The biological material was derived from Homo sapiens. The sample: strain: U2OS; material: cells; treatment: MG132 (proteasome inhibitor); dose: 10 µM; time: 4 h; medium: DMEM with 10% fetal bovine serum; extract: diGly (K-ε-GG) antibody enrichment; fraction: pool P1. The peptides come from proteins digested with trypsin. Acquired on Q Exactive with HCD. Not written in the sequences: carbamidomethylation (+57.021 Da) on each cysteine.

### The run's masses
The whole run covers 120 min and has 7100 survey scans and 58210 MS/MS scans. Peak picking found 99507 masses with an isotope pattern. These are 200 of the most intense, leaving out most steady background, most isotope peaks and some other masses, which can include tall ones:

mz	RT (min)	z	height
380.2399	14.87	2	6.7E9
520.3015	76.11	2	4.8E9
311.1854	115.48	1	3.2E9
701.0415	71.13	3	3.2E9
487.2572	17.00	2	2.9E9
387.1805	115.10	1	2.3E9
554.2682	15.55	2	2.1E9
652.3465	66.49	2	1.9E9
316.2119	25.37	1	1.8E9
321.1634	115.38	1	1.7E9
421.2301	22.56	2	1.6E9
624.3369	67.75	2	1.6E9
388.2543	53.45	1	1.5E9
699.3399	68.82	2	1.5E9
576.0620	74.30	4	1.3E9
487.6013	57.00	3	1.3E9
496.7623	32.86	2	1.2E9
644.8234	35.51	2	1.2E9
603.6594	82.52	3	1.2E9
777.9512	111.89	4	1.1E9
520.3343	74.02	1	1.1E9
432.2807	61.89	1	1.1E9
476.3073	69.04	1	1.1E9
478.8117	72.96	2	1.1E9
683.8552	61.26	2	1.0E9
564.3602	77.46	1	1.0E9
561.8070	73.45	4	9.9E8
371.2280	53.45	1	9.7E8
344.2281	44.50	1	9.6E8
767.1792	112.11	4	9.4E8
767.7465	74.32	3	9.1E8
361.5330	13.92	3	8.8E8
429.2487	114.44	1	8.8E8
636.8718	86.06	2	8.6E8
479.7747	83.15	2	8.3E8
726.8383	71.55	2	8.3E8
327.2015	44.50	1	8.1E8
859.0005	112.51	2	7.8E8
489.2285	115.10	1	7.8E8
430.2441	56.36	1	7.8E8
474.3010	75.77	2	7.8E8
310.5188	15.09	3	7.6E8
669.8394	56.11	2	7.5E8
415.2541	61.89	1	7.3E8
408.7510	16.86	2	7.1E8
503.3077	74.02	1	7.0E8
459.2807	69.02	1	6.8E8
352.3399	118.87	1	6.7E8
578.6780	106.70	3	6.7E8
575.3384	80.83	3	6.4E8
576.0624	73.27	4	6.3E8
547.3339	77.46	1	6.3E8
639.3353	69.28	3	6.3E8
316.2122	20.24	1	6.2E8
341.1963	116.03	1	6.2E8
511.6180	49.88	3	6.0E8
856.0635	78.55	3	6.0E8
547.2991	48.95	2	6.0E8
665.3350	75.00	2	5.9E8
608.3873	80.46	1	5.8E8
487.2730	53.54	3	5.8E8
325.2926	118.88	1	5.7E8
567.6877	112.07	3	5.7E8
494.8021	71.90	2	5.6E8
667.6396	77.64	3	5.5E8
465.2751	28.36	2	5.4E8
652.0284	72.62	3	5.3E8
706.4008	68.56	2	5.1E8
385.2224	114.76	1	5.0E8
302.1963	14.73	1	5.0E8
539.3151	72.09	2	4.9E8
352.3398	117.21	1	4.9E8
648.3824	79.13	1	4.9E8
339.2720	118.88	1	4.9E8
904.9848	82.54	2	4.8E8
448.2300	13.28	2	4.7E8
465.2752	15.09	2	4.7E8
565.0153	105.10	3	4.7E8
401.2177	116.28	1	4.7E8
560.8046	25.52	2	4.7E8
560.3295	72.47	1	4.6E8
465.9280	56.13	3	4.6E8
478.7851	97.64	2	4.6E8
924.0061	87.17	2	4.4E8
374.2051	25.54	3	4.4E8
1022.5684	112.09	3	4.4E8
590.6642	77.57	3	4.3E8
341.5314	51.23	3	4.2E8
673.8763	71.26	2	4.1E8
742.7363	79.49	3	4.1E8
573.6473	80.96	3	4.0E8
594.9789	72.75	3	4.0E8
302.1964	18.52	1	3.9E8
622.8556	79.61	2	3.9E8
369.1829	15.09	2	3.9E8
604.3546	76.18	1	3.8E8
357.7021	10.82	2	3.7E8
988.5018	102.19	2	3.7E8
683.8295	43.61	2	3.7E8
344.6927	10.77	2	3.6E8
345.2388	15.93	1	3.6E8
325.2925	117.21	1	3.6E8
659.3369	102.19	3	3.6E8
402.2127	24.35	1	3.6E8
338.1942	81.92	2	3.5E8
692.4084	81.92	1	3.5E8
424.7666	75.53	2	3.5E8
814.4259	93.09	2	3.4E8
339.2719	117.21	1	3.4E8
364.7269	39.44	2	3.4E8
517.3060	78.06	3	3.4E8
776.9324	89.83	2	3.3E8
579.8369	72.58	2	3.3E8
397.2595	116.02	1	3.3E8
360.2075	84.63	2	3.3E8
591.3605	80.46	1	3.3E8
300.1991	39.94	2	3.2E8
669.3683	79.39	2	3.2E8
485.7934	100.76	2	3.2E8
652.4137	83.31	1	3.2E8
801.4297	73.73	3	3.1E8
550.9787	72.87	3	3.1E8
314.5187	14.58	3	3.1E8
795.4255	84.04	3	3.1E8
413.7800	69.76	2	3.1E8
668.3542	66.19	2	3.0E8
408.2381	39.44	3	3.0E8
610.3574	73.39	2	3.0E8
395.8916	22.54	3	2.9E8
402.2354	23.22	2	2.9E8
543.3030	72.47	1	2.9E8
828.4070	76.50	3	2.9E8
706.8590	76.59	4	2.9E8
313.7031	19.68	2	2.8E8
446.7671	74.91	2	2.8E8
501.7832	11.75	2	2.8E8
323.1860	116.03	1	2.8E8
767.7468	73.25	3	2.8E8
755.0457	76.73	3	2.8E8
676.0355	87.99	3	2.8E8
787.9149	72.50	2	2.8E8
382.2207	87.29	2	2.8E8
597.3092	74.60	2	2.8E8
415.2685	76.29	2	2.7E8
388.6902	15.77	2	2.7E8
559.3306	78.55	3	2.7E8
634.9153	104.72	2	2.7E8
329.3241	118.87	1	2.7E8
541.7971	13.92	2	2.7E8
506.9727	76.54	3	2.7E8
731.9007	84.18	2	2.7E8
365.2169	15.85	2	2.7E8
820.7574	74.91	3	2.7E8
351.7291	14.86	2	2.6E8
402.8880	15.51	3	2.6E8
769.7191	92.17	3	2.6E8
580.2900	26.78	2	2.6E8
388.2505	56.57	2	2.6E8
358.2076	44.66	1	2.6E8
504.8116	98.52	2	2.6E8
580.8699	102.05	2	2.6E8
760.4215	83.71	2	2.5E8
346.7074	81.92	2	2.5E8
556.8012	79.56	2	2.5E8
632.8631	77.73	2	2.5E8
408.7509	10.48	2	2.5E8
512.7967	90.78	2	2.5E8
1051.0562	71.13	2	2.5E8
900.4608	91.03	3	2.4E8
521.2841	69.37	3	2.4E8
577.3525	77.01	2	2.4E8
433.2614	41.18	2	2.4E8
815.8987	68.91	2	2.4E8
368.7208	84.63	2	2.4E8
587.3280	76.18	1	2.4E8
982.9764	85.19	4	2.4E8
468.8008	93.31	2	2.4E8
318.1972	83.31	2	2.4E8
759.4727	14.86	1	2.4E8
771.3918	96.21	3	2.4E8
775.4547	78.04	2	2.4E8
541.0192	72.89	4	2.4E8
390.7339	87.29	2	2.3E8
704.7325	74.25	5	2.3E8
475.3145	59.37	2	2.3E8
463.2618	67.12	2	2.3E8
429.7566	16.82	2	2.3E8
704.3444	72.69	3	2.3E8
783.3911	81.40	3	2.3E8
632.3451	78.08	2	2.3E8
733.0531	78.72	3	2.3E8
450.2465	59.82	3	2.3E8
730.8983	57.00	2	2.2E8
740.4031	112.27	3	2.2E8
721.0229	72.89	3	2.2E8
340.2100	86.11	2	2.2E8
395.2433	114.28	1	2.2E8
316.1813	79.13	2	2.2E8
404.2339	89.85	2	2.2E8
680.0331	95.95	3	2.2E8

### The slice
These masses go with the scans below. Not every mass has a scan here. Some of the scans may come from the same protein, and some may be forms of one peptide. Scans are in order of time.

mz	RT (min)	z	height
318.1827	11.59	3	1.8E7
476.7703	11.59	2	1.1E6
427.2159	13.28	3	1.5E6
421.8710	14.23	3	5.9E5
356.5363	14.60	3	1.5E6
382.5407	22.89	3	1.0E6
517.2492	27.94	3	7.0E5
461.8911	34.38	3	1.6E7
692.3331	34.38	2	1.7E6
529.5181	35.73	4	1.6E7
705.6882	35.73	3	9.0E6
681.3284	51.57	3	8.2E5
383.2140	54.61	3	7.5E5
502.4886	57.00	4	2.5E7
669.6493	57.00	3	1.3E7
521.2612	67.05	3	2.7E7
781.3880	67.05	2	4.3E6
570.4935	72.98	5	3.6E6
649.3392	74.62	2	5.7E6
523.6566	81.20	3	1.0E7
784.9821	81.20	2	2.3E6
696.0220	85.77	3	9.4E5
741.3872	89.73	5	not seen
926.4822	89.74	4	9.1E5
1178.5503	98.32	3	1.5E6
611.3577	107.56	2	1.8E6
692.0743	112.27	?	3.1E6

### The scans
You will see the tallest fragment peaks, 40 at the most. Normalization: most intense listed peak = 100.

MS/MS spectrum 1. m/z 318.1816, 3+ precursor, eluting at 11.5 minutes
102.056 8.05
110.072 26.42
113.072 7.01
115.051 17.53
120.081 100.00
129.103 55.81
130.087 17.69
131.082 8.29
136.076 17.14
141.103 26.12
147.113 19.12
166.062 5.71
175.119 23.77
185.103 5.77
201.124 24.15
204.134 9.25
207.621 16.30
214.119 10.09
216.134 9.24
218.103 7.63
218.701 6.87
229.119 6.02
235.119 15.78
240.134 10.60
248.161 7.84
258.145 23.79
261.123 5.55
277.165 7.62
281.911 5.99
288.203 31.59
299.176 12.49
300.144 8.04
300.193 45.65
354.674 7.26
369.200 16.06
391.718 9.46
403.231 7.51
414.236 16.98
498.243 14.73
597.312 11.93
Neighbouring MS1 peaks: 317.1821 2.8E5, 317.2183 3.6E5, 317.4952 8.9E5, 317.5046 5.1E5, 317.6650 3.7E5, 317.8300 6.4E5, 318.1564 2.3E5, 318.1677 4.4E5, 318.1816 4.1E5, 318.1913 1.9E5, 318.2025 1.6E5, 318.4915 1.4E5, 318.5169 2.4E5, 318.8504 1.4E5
Rank 1: LK(+114.04)VEGHR, probability 0.90
Source protein: Aminoacylase-1 (ACY1, Q03154)
Assigned peaks:
102.056: E immonium
110.072: H immonium
175.119: y1
185.103: y3^2
369.200: y3
498.243: y4
597.312: y5

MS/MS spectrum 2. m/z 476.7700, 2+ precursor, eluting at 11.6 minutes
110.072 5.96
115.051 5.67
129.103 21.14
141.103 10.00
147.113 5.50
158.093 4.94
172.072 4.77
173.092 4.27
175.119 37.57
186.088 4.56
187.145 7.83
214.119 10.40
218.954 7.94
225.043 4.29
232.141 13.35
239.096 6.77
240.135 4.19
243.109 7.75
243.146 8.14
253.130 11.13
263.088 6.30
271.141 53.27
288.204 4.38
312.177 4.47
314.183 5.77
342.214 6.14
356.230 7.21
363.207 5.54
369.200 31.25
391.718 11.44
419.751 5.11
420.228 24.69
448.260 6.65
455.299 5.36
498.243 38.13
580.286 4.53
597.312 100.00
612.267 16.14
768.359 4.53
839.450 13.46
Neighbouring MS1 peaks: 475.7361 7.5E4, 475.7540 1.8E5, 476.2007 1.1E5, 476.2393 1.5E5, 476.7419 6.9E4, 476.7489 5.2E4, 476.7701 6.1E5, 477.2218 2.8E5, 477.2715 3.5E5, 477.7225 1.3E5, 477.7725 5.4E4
Same neutral mass as scan 1, at another charge and at about the same time. The peaks in common include scan 1's y1, y3, y4 and y5.
Rank 1: LK(+114.04)VEGHR, probability 0.99
Source protein: Aminoacylase-1 (ACY1, Q03154)
Assigned peaks:
110.072: H immonium
158.093: y1-NH3
175.119: y1
312.177: y2
342.214: int(K(+114.04)V)
356.230: b2
369.200: y3
420.228: y6^2
455.299: b3
498.243: y4
580.286: y5-NH3
597.312: y5
839.450: y6

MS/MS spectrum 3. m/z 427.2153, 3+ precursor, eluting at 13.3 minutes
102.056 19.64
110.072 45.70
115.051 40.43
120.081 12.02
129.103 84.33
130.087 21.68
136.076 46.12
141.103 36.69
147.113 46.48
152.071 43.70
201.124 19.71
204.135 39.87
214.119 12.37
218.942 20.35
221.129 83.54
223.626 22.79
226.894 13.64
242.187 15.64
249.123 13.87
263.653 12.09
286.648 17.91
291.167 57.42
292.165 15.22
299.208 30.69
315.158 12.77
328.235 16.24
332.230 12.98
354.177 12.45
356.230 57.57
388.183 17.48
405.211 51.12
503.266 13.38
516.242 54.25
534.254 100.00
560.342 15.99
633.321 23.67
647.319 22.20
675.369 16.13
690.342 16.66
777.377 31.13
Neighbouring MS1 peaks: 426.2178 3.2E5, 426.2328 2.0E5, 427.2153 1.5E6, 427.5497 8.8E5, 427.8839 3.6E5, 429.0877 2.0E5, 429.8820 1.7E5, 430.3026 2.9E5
Rank 1: K(+114.04)LM(+15.99)SGVENSGK, probability 0.99
Source protein: Activating signal cointegrator 1 (TRIP4, Q15650)
Assigned peaks:
102.056: E immonium
129.103: y1-H2O
130.087: y1-NH3
147.113: y1
204.135: y2
286.648: b4-H2O^2
291.167: y3
315.158: b5-H2O^2
328.235: a2
356.230: b2
388.183: y4-NH3
405.211: y4
503.266: b3
516.242: y5-H2O
534.254: y5
633.321: y6
647.319: b5
690.342: y7
777.377: y8

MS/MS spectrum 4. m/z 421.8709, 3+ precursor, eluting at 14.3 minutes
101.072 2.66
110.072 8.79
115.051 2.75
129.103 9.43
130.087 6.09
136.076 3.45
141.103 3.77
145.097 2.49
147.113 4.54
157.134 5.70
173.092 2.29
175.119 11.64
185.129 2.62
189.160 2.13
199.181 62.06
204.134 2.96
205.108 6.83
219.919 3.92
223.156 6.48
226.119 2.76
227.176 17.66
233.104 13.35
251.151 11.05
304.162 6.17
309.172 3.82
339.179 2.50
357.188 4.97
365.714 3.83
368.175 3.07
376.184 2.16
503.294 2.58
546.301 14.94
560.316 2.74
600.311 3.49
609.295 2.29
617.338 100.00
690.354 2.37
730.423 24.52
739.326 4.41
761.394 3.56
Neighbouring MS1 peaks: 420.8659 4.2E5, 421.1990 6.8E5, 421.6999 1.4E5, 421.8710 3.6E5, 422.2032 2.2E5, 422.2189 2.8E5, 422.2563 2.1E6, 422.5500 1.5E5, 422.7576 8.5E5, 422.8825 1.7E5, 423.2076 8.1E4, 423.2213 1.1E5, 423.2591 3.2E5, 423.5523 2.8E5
Rank 1: K(+114.04)NPAAYENDK, probability 0.90
Source protein: Cytochrome b-c1 complex subunit 8 (UQCRQ, O14949)
Assigned peaks:
129.103: y1-H2O
130.087: y1-NH3
136.076: Y immonium
147.113: y1
339.179: b2-H2O
357.188: b2
376.184: y3
739.326: y6

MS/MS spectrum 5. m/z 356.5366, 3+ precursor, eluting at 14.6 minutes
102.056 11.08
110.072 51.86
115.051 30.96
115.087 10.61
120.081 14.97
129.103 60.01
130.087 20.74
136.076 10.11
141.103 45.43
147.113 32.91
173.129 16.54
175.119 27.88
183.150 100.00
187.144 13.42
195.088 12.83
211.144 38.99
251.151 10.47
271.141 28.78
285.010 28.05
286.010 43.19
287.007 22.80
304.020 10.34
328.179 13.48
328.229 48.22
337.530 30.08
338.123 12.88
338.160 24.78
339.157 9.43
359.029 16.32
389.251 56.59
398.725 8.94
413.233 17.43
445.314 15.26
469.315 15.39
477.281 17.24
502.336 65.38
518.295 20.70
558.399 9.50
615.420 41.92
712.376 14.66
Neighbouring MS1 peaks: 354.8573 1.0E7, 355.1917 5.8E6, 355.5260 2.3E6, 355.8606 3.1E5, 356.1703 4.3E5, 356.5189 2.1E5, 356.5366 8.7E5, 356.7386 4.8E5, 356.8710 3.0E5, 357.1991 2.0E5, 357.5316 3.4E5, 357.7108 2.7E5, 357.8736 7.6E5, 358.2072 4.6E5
Rank 1: K(+114.04)LGHETLR, probability 0.99
Source protein: DNA ligase 4 (LIG4, P49917)
Assigned peaks:
102.056: E immonium
110.072: H immonium
175.119: y1
328.179: y5^2
389.251: y3
413.233: y7^2
518.295: y4
712.376: y6

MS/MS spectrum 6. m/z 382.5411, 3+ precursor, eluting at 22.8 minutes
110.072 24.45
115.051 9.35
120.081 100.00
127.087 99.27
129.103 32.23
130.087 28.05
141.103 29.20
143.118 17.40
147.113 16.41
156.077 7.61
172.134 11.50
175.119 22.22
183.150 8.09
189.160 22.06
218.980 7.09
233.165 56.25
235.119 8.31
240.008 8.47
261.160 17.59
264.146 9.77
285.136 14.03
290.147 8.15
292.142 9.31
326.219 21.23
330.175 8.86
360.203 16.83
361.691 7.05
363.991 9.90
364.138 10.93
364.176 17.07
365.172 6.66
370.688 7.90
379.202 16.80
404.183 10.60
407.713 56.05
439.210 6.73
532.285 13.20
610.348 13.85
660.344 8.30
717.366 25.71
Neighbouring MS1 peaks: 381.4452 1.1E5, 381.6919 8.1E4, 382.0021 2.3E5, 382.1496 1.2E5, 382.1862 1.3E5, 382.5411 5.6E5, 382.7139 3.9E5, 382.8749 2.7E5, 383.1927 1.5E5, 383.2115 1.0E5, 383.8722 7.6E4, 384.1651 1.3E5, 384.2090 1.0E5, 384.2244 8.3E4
Rank 1: FIAPGQK(+114.04)DR, probability 0.99
Source protein: Asparaginyl-tRNA synthetase (NARS2, Q96I59)
Assigned peaks:
120.081: F immonium
175.119: y1
233.165: a2
261.160: b2
290.147: y2
407.713: y6^2
532.285: y3
660.344: y4
717.366: y5

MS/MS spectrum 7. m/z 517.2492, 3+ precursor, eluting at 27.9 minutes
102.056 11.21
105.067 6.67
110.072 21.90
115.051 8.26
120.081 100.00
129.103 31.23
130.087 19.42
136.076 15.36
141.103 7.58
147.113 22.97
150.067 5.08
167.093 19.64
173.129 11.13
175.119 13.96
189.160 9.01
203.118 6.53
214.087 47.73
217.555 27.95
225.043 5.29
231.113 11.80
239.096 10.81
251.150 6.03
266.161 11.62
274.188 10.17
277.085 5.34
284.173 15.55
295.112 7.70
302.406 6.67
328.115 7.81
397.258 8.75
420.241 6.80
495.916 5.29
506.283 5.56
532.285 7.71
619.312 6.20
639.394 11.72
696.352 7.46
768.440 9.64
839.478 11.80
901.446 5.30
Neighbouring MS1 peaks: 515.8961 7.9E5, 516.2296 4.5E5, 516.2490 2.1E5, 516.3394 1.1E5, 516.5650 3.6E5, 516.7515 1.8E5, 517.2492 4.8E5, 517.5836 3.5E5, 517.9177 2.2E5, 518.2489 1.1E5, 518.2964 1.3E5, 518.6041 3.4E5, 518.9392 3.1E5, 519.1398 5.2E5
Rank 1: FM(+15.99)EDTAAEK(+114.04)LHK, probability 0.99
Source protein: Aminoacylase-1 (ACY1, Q03154)
Assigned peaks:
102.056: E immonium
110.072: H immonium
120.081: F immonium
129.103: y1-H2O
130.087: y1-NH3
147.113: y1
231.113: b2-CH4SO
251.150: int(LH)
266.161: y2-H2O
277.085: int(M(+15.99)E)
284.173: y2
295.112: b2
397.258: y3
420.241: y6^2
495.916: p-CH4SO^3
506.283: y8^2
619.312: y10-H2O^2
639.394: y4
768.440: y5
839.478: y6

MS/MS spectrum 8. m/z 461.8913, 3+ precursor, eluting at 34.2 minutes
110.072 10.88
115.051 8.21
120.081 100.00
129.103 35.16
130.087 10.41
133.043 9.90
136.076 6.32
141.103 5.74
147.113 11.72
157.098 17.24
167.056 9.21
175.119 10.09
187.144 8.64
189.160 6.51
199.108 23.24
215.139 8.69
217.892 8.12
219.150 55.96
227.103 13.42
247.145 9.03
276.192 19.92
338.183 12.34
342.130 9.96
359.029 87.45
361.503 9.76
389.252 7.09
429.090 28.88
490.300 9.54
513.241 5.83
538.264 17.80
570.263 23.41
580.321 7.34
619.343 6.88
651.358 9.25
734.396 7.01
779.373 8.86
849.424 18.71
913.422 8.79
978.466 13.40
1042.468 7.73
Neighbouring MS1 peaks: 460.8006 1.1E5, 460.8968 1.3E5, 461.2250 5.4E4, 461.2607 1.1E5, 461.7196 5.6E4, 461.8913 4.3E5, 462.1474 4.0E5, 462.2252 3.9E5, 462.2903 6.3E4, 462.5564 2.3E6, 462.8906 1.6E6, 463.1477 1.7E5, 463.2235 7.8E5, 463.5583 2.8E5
Rank 1: VGVSDFCETK(+114.04)K, probability 0.98
Source protein: DNA-directed RNA polymerase II subunit RPB2 (POLR2B, P30876)
Assigned peaks:
120.081: F immonium
129.103: a2
130.087: y1-NH3
133.043: C(cam) immonium
147.113: y1
157.098: b2
389.252: y2
490.300: y3
619.343: y4
779.373: y5

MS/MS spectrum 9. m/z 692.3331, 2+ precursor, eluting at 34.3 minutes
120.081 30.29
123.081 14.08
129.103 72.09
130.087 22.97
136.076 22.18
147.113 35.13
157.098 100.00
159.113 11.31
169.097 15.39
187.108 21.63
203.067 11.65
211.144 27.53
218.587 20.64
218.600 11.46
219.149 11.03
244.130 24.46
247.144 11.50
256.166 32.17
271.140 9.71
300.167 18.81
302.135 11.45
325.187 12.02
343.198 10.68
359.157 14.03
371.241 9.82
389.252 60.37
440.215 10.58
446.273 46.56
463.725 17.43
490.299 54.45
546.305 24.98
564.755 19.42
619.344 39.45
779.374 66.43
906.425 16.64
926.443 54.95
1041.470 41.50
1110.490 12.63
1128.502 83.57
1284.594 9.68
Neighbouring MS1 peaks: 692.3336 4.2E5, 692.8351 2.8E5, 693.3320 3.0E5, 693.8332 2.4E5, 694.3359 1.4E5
Same neutral mass as scan 8, in a different charge state and at about the same time. The peaks in common include scan 8's b2, y1, y2, y3, y4 and y5.
Rank 1: VGVSDFCETK(+114.04)K, probability 0.99
Source protein: DNA-directed RNA polymerase II subunit RPB2 (POLR2B, P30876)
Assigned peaks:
120.081: F immonium
129.103: a2
130.087: y1-NH3
147.113: y1
157.098: b2
159.113: int(VS-CO)
169.097: int(VS-H2O)
187.108: int(VS)
203.067: int(SD)
244.130: int(GVS)
256.166: b3
302.135: int(VSD)
325.187: b4-H2O
343.198: b4
359.157: int(GVSD)
371.241: y2-H2O
389.252: y2
440.215: b5-H2O
463.725: y6^2
490.299: y3
564.755: y8^2
619.344: y4
779.374: y5
926.443: y6
1041.470: y7
1110.490: y8-H2O
1128.502: y8
1284.594: y10

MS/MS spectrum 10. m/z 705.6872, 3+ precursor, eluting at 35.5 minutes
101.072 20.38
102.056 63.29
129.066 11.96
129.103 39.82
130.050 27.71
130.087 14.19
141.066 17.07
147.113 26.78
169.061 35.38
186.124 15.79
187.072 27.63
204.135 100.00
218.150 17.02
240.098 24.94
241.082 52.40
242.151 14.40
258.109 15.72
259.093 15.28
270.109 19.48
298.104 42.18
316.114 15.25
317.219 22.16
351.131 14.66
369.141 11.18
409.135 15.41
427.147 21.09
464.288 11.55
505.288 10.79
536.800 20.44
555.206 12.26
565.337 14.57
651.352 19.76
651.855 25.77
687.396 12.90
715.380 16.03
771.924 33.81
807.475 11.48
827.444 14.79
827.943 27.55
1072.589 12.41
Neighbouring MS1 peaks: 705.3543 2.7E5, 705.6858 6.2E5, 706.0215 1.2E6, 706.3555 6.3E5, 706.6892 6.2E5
Rank 1: EGEEQLQTQHQK(+114.04)TFIGK, probability 0.99
Source protein: DNA-directed RNA polymerase II subunit RPB2 (POLR2B, P30876)
Assigned peaks:
101.072: Q immonium
102.056: a1
129.103: y1-H2O
130.087: y1-NH3
147.113: y1
169.061: b2-H2O
186.124: y2-H2O
187.072: b2
204.135: y2
240.098: int(EQ-H2O)
241.082: int(EE-H2O)
242.151: int(QL)
258.109: int(EQ)
259.093: int(EE)
298.104: b3-H2O
316.114: b3
317.219: y3
427.147: b4-H2O
464.288: y4
536.800: y8^2
555.206: b5-H2O
565.337: y5
651.352: y10^2
651.855: y10^2 isotope
715.380: y11^2
771.924: y12^2
807.475: y6
827.444: y13-NH3^2
827.943: y13-NH3^2 isotope
1072.589: y8

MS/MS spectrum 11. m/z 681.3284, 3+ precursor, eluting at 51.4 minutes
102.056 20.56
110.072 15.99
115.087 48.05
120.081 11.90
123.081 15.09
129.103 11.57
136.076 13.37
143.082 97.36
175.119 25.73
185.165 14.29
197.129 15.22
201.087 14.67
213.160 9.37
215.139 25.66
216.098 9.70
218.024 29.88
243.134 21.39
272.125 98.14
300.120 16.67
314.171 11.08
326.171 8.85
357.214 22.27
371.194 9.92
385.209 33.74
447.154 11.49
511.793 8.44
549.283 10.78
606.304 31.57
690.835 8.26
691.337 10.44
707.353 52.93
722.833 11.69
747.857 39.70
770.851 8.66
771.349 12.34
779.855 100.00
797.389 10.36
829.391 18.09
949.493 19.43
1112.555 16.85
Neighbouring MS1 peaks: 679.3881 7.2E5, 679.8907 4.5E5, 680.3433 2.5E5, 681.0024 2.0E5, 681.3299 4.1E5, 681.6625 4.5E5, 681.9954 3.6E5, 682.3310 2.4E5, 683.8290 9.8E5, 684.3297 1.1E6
Rank 1: AAEIVPSDM(+15.99)YK(+114.04)TGCTLR, probability 0.99
Source protein: DNA ligase 4 (LIG4, P49917)
Assigned peaks:
102.056: E immonium
115.087: a2
136.076: Y immonium
143.082: b2
175.119: y1
185.165: int(IV-CO)
197.129: int(VP)
201.087: int(AE)
213.160: int(IV)
215.139: int(TL)
243.134: int(EI)
272.125: b3
300.120: int(PSD)
314.171: int(AEI)
357.214: a4
385.209: b4
447.154: int(PSDM(+15.99))
549.283: y4
606.304: y5
707.353: y6
747.857: y12-CH4SO^2
770.851: y12-H2O^2
771.349: y12-NH3^2
779.855: y12^2
797.389: y13-CH4SO^2
829.391: y13^2
949.493: y7
1112.555: y8

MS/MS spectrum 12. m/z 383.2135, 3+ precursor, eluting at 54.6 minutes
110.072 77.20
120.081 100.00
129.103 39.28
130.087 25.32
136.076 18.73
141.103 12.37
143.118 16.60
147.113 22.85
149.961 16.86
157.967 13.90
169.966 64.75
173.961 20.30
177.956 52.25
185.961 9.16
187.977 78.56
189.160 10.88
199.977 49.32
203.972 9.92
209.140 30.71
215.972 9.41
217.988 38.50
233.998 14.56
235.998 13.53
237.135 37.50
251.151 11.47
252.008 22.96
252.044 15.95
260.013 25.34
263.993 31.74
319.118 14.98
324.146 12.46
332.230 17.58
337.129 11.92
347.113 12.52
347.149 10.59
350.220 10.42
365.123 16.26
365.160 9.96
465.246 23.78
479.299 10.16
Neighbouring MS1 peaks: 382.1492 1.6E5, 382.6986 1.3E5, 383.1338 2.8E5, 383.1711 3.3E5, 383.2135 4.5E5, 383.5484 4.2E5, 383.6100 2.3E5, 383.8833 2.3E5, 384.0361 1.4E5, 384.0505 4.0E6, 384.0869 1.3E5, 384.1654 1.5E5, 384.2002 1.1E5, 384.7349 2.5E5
Rank 1: HVIDFFK(+114.04)K, probability 0.95
Source protein: RNA-binding protein 12 (RBM12, Q9NTZ6)
Assigned peaks:
110.072: H immonium
120.081: F immonium
129.103: y1-H2O
130.087: y1-NH3
147.113: y1
209.140: a2
237.135: b2
350.220: b3
465.246: b4

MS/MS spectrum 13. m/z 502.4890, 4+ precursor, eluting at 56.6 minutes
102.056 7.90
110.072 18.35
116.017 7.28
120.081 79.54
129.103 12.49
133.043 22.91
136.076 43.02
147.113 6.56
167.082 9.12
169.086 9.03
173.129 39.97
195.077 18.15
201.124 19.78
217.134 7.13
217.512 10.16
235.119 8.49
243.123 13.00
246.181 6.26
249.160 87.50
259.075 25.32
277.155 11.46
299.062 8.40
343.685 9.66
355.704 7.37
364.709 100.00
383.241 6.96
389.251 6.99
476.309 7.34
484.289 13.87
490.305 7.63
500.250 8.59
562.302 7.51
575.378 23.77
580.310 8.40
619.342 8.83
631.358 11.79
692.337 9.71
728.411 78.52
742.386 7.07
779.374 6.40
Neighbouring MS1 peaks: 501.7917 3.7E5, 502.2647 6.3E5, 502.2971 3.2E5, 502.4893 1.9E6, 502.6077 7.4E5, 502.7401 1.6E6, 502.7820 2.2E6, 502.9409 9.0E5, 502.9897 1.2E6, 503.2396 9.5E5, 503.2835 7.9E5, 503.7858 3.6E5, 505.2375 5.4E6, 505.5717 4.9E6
Relative to scan 8, this peptide measures about 623.27 Da heavier. Shared peaks include scan 8's y1, y2, y3, y4 and y5.
Rank 1: EM(+15.99)LPHVGVSDFCETK(+114.04)K, probability 0.90
Source protein: DNA-directed RNA polymerase II subunit RPB2 (POLR2B, P30876)
Assigned peaks:
102.056: a1
110.072: H immonium
120.081: F immonium
129.103: y1-H2O
133.043: C(cam) immonium
147.113: y1
259.075: b2-H2O
389.251: y2
490.305: y3
619.342: y4
692.337: y11^2
779.374: y5

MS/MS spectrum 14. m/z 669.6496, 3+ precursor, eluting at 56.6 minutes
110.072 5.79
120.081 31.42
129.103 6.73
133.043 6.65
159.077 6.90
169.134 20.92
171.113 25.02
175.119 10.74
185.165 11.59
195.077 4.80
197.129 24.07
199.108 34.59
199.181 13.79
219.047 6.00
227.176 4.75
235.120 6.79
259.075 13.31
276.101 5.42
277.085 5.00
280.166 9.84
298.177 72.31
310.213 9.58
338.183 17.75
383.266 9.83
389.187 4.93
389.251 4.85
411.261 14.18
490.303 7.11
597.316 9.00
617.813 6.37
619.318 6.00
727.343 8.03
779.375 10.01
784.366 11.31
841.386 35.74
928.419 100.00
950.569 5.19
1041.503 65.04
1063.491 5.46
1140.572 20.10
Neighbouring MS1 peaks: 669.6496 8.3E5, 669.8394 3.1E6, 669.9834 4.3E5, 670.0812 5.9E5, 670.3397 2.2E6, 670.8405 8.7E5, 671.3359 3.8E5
The same neutral mass as scan 13, at another charge and at about the same time. The peaks in common include that scan's y2, y3 and y5.
Rank 1: EM(+15.99)LPHVGVSDFCETK(+114.04)K, probability 0.85
Source protein: DNA-directed RNA polymerase II subunit RPB2 (POLR2B, P30876)
Assigned peaks:
110.072: H immonium
120.081: F immonium
129.103: y1-H2O
133.043: C(cam) immonium
259.075: b2-H2O
277.085: b2
389.251: y2
490.303: y3
779.375: y5
1063.491: b10-H2O

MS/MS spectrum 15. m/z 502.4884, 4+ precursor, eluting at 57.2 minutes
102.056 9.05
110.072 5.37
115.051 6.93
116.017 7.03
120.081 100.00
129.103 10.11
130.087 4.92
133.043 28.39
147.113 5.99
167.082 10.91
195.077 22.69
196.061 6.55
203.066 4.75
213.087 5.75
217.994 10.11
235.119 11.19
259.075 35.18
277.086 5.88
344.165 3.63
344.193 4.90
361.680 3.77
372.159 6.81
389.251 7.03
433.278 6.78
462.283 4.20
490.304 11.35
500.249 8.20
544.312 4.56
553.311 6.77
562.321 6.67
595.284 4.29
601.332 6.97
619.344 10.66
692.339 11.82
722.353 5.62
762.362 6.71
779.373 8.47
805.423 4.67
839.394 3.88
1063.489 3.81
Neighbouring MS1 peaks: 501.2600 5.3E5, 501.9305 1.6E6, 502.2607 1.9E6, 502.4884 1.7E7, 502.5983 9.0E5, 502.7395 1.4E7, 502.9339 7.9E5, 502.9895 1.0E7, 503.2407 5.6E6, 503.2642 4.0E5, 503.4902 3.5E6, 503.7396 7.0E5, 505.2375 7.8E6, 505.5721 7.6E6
The same precursor as scan 13. Shared peaks include scan 13's y1, y2, y3, y4, y5 and y11^2.
Rank 1: EM(+15.99)LPHVGVSDFCETK(+114.04)K, probability 0.90
Source protein: DNA-directed RNA polymerase II subunit RPB2 (POLR2B, P30876)
Assigned peaks:
102.056: a1
110.072: H immonium
120.081: F immonium
129.103: y1-H2O
130.087: y1-NH3
133.043: C(cam) immonium
147.113: y1
203.066: int(SD)
213.087: b2-CH4SO
235.119: int(PH)
259.075: b2-H2O
277.086: b2
344.193: int(TK(+114.04))
372.159: b3-H2O
389.251: y2
490.304: y3
601.332: y4-H2O
619.344: y4
692.339: y11^2
762.362: b7-H2O
779.373: y5
1063.489: b10-H2O

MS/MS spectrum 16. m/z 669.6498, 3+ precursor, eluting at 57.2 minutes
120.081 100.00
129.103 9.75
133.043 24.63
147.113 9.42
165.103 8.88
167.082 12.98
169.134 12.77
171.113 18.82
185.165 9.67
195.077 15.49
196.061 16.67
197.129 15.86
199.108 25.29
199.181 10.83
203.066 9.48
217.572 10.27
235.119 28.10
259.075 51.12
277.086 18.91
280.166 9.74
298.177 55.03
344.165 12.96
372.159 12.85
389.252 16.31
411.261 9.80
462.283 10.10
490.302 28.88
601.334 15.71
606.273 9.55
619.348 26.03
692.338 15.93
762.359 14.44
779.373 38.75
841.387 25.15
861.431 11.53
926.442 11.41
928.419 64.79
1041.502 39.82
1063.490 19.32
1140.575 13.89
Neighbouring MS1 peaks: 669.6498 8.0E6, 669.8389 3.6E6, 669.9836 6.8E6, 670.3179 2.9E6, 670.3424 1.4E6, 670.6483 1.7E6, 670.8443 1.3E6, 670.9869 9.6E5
The same precursor as scan 14. The peaks in common include scan 14's b2, y2, y3 and y5.
Rank 1: EM(+15.99)LPHVGVSDFCETK(+114.04)K, probability 0.99
Source protein: DNA-directed RNA polymerase II subunit RPB2 (POLR2B, P30876)
Assigned peaks:
120.081: F immonium
129.103: y1-H2O
133.043: C(cam) immonium
147.113: y1
203.066: int(SD)
235.119: int(PH)
259.075: b2-H2O
277.086: b2
372.159: b3-H2O
389.252: y2
490.302: y3
601.334: y4-H2O
606.273: b5-H2O
619.348: y4
692.338: y11^2
762.359: b7-H2O
779.373: y5
861.431: b8-H2O
926.442: y6
1063.490: b10-H2O

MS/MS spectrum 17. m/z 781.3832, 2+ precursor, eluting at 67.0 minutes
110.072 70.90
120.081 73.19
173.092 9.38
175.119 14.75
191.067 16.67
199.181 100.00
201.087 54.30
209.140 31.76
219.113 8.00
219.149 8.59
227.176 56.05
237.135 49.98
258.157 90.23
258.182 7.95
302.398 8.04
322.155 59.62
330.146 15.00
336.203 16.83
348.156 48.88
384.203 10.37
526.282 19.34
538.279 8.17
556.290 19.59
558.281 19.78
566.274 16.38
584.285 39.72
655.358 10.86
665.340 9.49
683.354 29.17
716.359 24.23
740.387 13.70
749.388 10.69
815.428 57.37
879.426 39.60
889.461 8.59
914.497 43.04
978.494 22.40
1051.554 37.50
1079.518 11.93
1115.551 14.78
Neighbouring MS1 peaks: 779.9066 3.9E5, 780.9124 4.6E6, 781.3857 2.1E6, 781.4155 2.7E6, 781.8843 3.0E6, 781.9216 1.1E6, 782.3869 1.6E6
Rank 1: EAFVHVVTLEDM(+15.99)R, probability 0.90
Source protein: RNA-binding protein 12 (RBM12, Q9NTZ6)
Assigned peaks:
110.072: H immonium
120.081: F immonium
173.092: a2
175.119: y1
201.087: b2
209.140: int(VH-CO)
219.113: int(AF)
237.135: int(VH)
258.157: y2-CH4SO
322.155: y2
330.146: b3-H2O
336.203: int(VHV)
348.156: b3
384.203: int(FVH)
526.282: y9-CH4SO^2
556.290: a5
558.281: y9^2
566.274: b5-H2O
584.285: b5
655.358: a6
665.340: b6-H2O
683.354: b6
716.359: y6-CH4SO
749.388: p-CH4SO^2
815.428: y7-CH4SO
879.426: y7
914.497: y8-CH4SO
978.494: y8
1051.554: y9-CH4SO
1115.551: y9

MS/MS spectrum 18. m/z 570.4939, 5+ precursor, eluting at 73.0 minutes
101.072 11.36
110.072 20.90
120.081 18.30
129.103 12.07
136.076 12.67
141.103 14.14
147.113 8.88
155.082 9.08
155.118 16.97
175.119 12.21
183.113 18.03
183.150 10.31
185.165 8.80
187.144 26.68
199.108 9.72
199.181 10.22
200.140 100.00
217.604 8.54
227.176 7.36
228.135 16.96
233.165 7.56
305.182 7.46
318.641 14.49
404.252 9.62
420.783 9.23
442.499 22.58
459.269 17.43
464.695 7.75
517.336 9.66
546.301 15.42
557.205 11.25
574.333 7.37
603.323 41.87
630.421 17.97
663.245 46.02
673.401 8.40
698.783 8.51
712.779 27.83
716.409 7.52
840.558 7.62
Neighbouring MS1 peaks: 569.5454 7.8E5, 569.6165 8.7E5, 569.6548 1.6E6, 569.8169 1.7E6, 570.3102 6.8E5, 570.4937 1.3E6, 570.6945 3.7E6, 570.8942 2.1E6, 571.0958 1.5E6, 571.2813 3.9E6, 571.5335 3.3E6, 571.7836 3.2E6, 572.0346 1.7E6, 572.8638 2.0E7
Rank 1: NIPEGSHQYELLK(+114.04)HAEATLGSGNLR, probability 0.90
Source protein: MOB kinase activator 1A (MOB1A, Q9H8S9) (or a close relative)
Assigned peaks:
101.072: Q immonium
110.072: H immonium
136.076: Y immonium
175.119: y1
200.140: a2
228.135: b2
459.269: y4
546.301: y5
603.323: y6
716.409: y7

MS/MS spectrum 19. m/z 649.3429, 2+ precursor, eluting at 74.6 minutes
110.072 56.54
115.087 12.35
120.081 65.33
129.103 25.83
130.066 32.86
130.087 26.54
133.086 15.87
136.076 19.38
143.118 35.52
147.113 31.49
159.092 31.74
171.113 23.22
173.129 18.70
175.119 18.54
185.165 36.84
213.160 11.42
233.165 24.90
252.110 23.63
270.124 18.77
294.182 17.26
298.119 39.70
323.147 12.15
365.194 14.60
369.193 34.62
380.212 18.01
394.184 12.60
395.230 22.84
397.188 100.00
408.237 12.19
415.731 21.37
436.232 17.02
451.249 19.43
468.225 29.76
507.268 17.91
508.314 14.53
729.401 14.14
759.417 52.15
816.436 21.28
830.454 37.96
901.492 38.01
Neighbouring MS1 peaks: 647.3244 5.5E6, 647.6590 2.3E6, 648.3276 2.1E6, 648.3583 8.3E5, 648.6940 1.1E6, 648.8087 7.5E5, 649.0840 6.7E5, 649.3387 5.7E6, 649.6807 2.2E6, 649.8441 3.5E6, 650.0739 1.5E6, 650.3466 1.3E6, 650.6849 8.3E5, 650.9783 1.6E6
Rank 1: (-17.03)-QWVAAGGHITFK, probability 0.90
Source protein: RNA-binding protein 12 (RBM12, Q9NTZ6)
Assigned peaks:
110.072: H immonium
120.081: F immonium
129.103: y1-H2O
130.087: y1-NH3
143.118: int(VA-CO)
147.113: y1
159.092: W immonium
171.113: int(VA)
252.110: int(GGH)
270.124: a2
294.182: y2
298.119: b2
323.147: int(AGGH)
365.194: int(GGHI)
369.193: a3
380.212: y7^2
395.230: y3
397.188: b3
415.731: y8^2
451.249: y9^2
468.225: b4
508.314: y4
759.417: y7
830.454: y8
901.492: y9

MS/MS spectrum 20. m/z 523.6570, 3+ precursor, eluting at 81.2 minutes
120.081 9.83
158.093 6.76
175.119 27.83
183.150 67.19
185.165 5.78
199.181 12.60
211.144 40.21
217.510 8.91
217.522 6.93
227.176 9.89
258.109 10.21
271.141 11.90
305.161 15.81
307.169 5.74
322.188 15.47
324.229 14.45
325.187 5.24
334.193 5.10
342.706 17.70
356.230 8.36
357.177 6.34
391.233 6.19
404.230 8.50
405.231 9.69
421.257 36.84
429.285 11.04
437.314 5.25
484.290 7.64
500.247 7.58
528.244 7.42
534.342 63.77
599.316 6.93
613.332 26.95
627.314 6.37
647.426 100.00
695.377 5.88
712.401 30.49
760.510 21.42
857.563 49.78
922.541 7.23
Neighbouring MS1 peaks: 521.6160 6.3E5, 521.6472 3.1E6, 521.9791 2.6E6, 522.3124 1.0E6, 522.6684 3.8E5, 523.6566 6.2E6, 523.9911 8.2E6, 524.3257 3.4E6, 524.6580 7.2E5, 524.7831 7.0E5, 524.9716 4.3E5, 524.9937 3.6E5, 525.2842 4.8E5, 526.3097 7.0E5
Rank 1: IK(+114.04)QEVPIIIVFR, probability 0.99
Source protein: DNA-directed RNA polymerase II subunit RPB2 (POLR2B, P30876)
Assigned peaks:
120.081: F immonium
158.093: y1-NH3
175.119: y1
183.150: int(PI-CO)
199.181: int(II-CO)
211.144: int(PI)
227.176: int(II)
258.109: int(QE)
305.161: y2-NH3
307.169: b4^2
322.188: y2
324.229: int(PII)
356.230: b2
357.177: int(QEV)
404.230: y3-NH3
405.231: b6^2
421.257: y3
429.285: y7^2
437.314: int(PIII)
484.290: b3
500.247: int(K(+114.04)QE)
534.342: y4
599.316: int(K(+114.04)QEV)
613.332: b4
647.426: y5
695.377: b5-NH3
712.401: b5
760.510: y6
857.563: y7
922.541: b7

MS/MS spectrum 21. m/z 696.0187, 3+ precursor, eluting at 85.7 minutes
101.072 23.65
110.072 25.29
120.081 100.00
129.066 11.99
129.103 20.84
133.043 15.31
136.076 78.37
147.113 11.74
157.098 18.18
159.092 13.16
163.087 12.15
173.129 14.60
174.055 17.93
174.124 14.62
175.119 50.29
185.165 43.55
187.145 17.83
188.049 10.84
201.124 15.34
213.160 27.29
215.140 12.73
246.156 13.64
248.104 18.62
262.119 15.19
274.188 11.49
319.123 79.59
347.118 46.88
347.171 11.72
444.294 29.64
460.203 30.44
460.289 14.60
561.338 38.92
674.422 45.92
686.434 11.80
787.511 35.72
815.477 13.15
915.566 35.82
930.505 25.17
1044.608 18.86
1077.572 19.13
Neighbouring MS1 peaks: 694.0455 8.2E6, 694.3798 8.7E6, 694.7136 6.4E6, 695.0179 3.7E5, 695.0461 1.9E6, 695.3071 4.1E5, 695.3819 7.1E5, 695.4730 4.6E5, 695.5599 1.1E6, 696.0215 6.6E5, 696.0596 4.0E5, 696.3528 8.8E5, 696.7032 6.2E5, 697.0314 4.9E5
Rank 1: CWIVISSYFDEK(+114.04)GLVR, probability 0.99
Source protein: DNA-directed RNA polymerase II subunit RPB2 (POLR2B, P30876)
Assigned peaks:
120.081: F immonium
133.043: a1
136.076: Y immonium
159.092: W immonium
173.129: int(IS-CO)
175.119: y1
185.165: int(IV-CO)
201.124: int(IS)
213.160: int(IV)
274.188: y2
319.123: a2
347.118: b2
444.294: y4
460.203: b3
686.434: y5
815.477: y6
930.505: y7
1077.572: y8

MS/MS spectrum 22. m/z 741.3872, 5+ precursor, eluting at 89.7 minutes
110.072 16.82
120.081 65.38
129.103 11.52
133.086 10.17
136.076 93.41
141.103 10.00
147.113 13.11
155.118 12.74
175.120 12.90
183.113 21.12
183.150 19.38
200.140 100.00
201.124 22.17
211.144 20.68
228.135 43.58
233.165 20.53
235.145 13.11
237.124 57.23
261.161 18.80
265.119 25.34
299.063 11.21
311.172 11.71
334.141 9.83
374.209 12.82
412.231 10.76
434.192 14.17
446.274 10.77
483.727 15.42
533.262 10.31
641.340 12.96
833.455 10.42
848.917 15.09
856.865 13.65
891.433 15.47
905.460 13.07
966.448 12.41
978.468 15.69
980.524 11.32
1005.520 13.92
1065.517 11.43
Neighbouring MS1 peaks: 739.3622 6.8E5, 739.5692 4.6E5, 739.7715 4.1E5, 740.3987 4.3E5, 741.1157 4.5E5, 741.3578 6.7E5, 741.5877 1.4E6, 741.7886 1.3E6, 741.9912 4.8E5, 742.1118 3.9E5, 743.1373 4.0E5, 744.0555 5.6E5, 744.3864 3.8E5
Rank 1: NLTYSAPLYVDITK(+114.04)TVIK(+114.04)EGEEQLQTQHQK, probability 0.30
Source protein: DNA-directed RNA polymerase II subunit RPB2 (POLR2B, P30876), if the peptide is right
Assigned peaks:
110.072: H immonium
129.103: y1-H2O
136.076: Y immonium
147.113: y1
183.113: int(TV-H2O)
183.150: int(PL-CO)
200.140: a2
201.124: int(TV)
211.144: int(PL)
228.135: b2
237.124: int(TY-CO)
265.119: int(TY)
311.172: b3-H2O
374.209: int(PLY)
412.231: y3
641.340: y5
848.917: y13^2
905.460: y14^2
1005.520: y16^2

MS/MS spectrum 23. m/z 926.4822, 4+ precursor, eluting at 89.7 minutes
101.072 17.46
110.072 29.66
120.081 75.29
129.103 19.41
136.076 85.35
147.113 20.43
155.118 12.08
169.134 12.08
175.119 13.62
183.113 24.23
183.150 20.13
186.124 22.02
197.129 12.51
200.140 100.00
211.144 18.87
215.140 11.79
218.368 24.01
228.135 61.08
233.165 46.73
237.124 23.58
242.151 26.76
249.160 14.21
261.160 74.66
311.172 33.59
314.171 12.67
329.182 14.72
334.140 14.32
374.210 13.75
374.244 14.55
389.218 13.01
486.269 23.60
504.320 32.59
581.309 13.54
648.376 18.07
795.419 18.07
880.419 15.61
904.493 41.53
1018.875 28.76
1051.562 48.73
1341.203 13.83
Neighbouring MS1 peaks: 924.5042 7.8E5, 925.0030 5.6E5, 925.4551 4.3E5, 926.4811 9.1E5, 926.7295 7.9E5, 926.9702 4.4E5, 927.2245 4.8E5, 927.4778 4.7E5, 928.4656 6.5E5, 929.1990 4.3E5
Rank 1: no peptide assigned

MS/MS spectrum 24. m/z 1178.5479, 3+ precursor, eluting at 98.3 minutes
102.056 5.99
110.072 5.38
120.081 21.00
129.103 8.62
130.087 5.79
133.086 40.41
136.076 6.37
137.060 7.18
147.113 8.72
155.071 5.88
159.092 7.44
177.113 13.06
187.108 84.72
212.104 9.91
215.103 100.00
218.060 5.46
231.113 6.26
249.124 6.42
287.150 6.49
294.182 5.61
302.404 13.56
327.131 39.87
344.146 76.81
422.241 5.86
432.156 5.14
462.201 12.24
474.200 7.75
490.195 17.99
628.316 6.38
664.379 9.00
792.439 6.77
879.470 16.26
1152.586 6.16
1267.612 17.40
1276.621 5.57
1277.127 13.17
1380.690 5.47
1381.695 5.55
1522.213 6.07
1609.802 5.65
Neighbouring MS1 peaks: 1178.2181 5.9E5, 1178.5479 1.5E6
Rank 1: DVEFPNDYPSGCLLGCVDLIDCLSQK(+114.04)QFK as its M+2 isotope, probability 0.80; alternatively DVEFPN(+0.98)DYPSGCLLGCVDLIDCLSQK(+114.04)QFK as its M+1 isotope, probability 0.10
A deamidated peptide is hard to tell from a heavier isotope of the unmodified one.
Source protein: Activating signal cointegrator 1 (TRIP4, Q15650)
Assigned peaks, taking the likeliest candidate:
102.056: E immonium
120.081: F immonium
129.103: y1-H2O
130.087: y1-NH3
136.076: Y immonium
147.113: y1
187.108: a2
212.104: int(PN)
215.103: b2
218.060: int(GC)
294.182: y2
327.131: int(PND)
344.146: b3
422.241: y3
432.156: int(GCVD)
474.200: int(FPND)
490.195: int(PNDY)
628.316: int(PSGCLL)
664.379: y4
792.439: y5
879.470: y6
1152.586: y8
1267.612: y9
1276.621: y21^2
1277.127: y21^2 isotope
1380.690: y10
1381.695: y10 isotope

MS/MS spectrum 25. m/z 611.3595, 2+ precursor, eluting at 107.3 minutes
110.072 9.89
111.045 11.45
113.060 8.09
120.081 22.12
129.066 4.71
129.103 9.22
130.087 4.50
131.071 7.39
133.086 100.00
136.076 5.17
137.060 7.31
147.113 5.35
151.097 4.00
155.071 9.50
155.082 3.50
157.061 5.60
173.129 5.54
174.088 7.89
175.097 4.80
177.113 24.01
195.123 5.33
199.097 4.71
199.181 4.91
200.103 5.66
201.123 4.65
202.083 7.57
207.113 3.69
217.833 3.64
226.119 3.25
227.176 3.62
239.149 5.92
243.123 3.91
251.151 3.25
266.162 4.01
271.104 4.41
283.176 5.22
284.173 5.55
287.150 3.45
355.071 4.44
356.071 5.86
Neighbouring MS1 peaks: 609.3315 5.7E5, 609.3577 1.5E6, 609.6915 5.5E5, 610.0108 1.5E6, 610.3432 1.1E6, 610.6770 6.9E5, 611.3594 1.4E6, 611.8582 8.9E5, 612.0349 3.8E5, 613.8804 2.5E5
Rank 1: no reliable match

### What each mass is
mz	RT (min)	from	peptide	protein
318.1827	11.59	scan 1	LK(+114.04)VEGHR	ACY1
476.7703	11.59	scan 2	LK(+114.04)VEGHR	ACY1
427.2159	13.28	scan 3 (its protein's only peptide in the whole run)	K(+114.04)LM(+15.99)SGVENSGK	TRIP4 (rests on one peptide)
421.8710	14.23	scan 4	K(+114.04)NPAAYENDK	UQCRQ
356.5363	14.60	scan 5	K(+114.04)LGHETLR	LIG4
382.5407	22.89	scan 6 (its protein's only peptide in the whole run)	FIAPGQK(+114.04)DR	NARS2 (rests on one peptide)
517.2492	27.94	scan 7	FM(+15.99)EDTAAEK(+114.04)LHK	ACY1
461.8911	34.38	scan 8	VGVSDFCETK(+114.04)K	POLR2B
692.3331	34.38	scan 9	VGVSDFCETK(+114.04)K	POLR2B
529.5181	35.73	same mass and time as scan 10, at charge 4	EGEEQLQTQHQK(+114.04)TFIGK	POLR2B
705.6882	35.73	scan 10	EGEEQLQTQHQK(+114.04)TFIGK	POLR2B
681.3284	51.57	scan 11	AAEIVPSDM(+15.99)YK(+114.04)TGCTLR	LIG4
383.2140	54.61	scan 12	HVIDFFK(+114.04)K	RBM12
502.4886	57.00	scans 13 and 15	EM(+15.99)LPHVGVSDFCETK(+114.04)K	POLR2B
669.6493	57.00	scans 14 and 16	EM(+15.99)LPHVGVSDFCETK(+114.04)K	POLR2B
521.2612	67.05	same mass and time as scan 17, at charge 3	EAFVHVVTLEDM(+15.99)R	RBM12
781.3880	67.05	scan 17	EAFVHVVTLEDM(+15.99)R	RBM12
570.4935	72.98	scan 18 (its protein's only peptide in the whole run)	NIPEGSHQYELLK(+114.04)HAEATLGSGNLR	MOB1A (or a close relative) (rests on one peptide)
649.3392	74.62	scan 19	(-17.03)-QWVAAGGHITFK	RBM12
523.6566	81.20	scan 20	IK(+114.04)QEVPIIIVFR	POLR2B
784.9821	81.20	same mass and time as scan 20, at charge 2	IK(+114.04)QEVPIIIVFR	POLR2B
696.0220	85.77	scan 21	CWIVISSYFDEK(+114.04)GLVR	POLR2B
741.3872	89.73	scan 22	NLTYSAPLYVDITK(+114.04)TVIK(+114.04)EGEEQLQTQHQK (only a guess)	POLR2B, if the peptide is right
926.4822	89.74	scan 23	not assigned	-
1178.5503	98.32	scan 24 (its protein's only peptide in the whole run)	DVEFPNDYPSGCLLGCVDLIDCLSQK(+114.04)QFK as its M+2 isotope (uncertain)	TRIP4 (rests on one peptide)
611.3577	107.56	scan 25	not assigned	-
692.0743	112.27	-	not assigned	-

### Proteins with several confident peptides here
- Scans 1, 2 and 7: 2 peptides of Aminoacylase-1 (ACY1, Q03154). These scans cover residues 128-134 and 210-221 of its 408 residues.
- Scans 3 and 24: 2 peptides of Activating signal cointegrator 1 (TRIP4, Q15650). These scans cover residues 229-239 and 495-523 of its 581 residues.
- Scans 5 and 11: 2 peptides of DNA ligase 4 (LIG4, P49917). These scans cover residues 376-383 and 561-577 of its 911 residues.
- Scans 8, 9, 10, 13, 14, 15, 16, 20 and 21: 5 peptides of DNA-directed RNA polymerase II subunit RPB2 (POLR2B, P30876). These scans cover residues 26-41, 135-151, 263-274 and 346-361 of its 1174 residues. Scan 22 may belong here too.
- Scans 12, 17 and 19: 3 peptides of RNA-binding protein 12 (RBM12, Q9NTZ6). These scans cover residues 381-392, 445-452 and 613-625 of its 932 residues.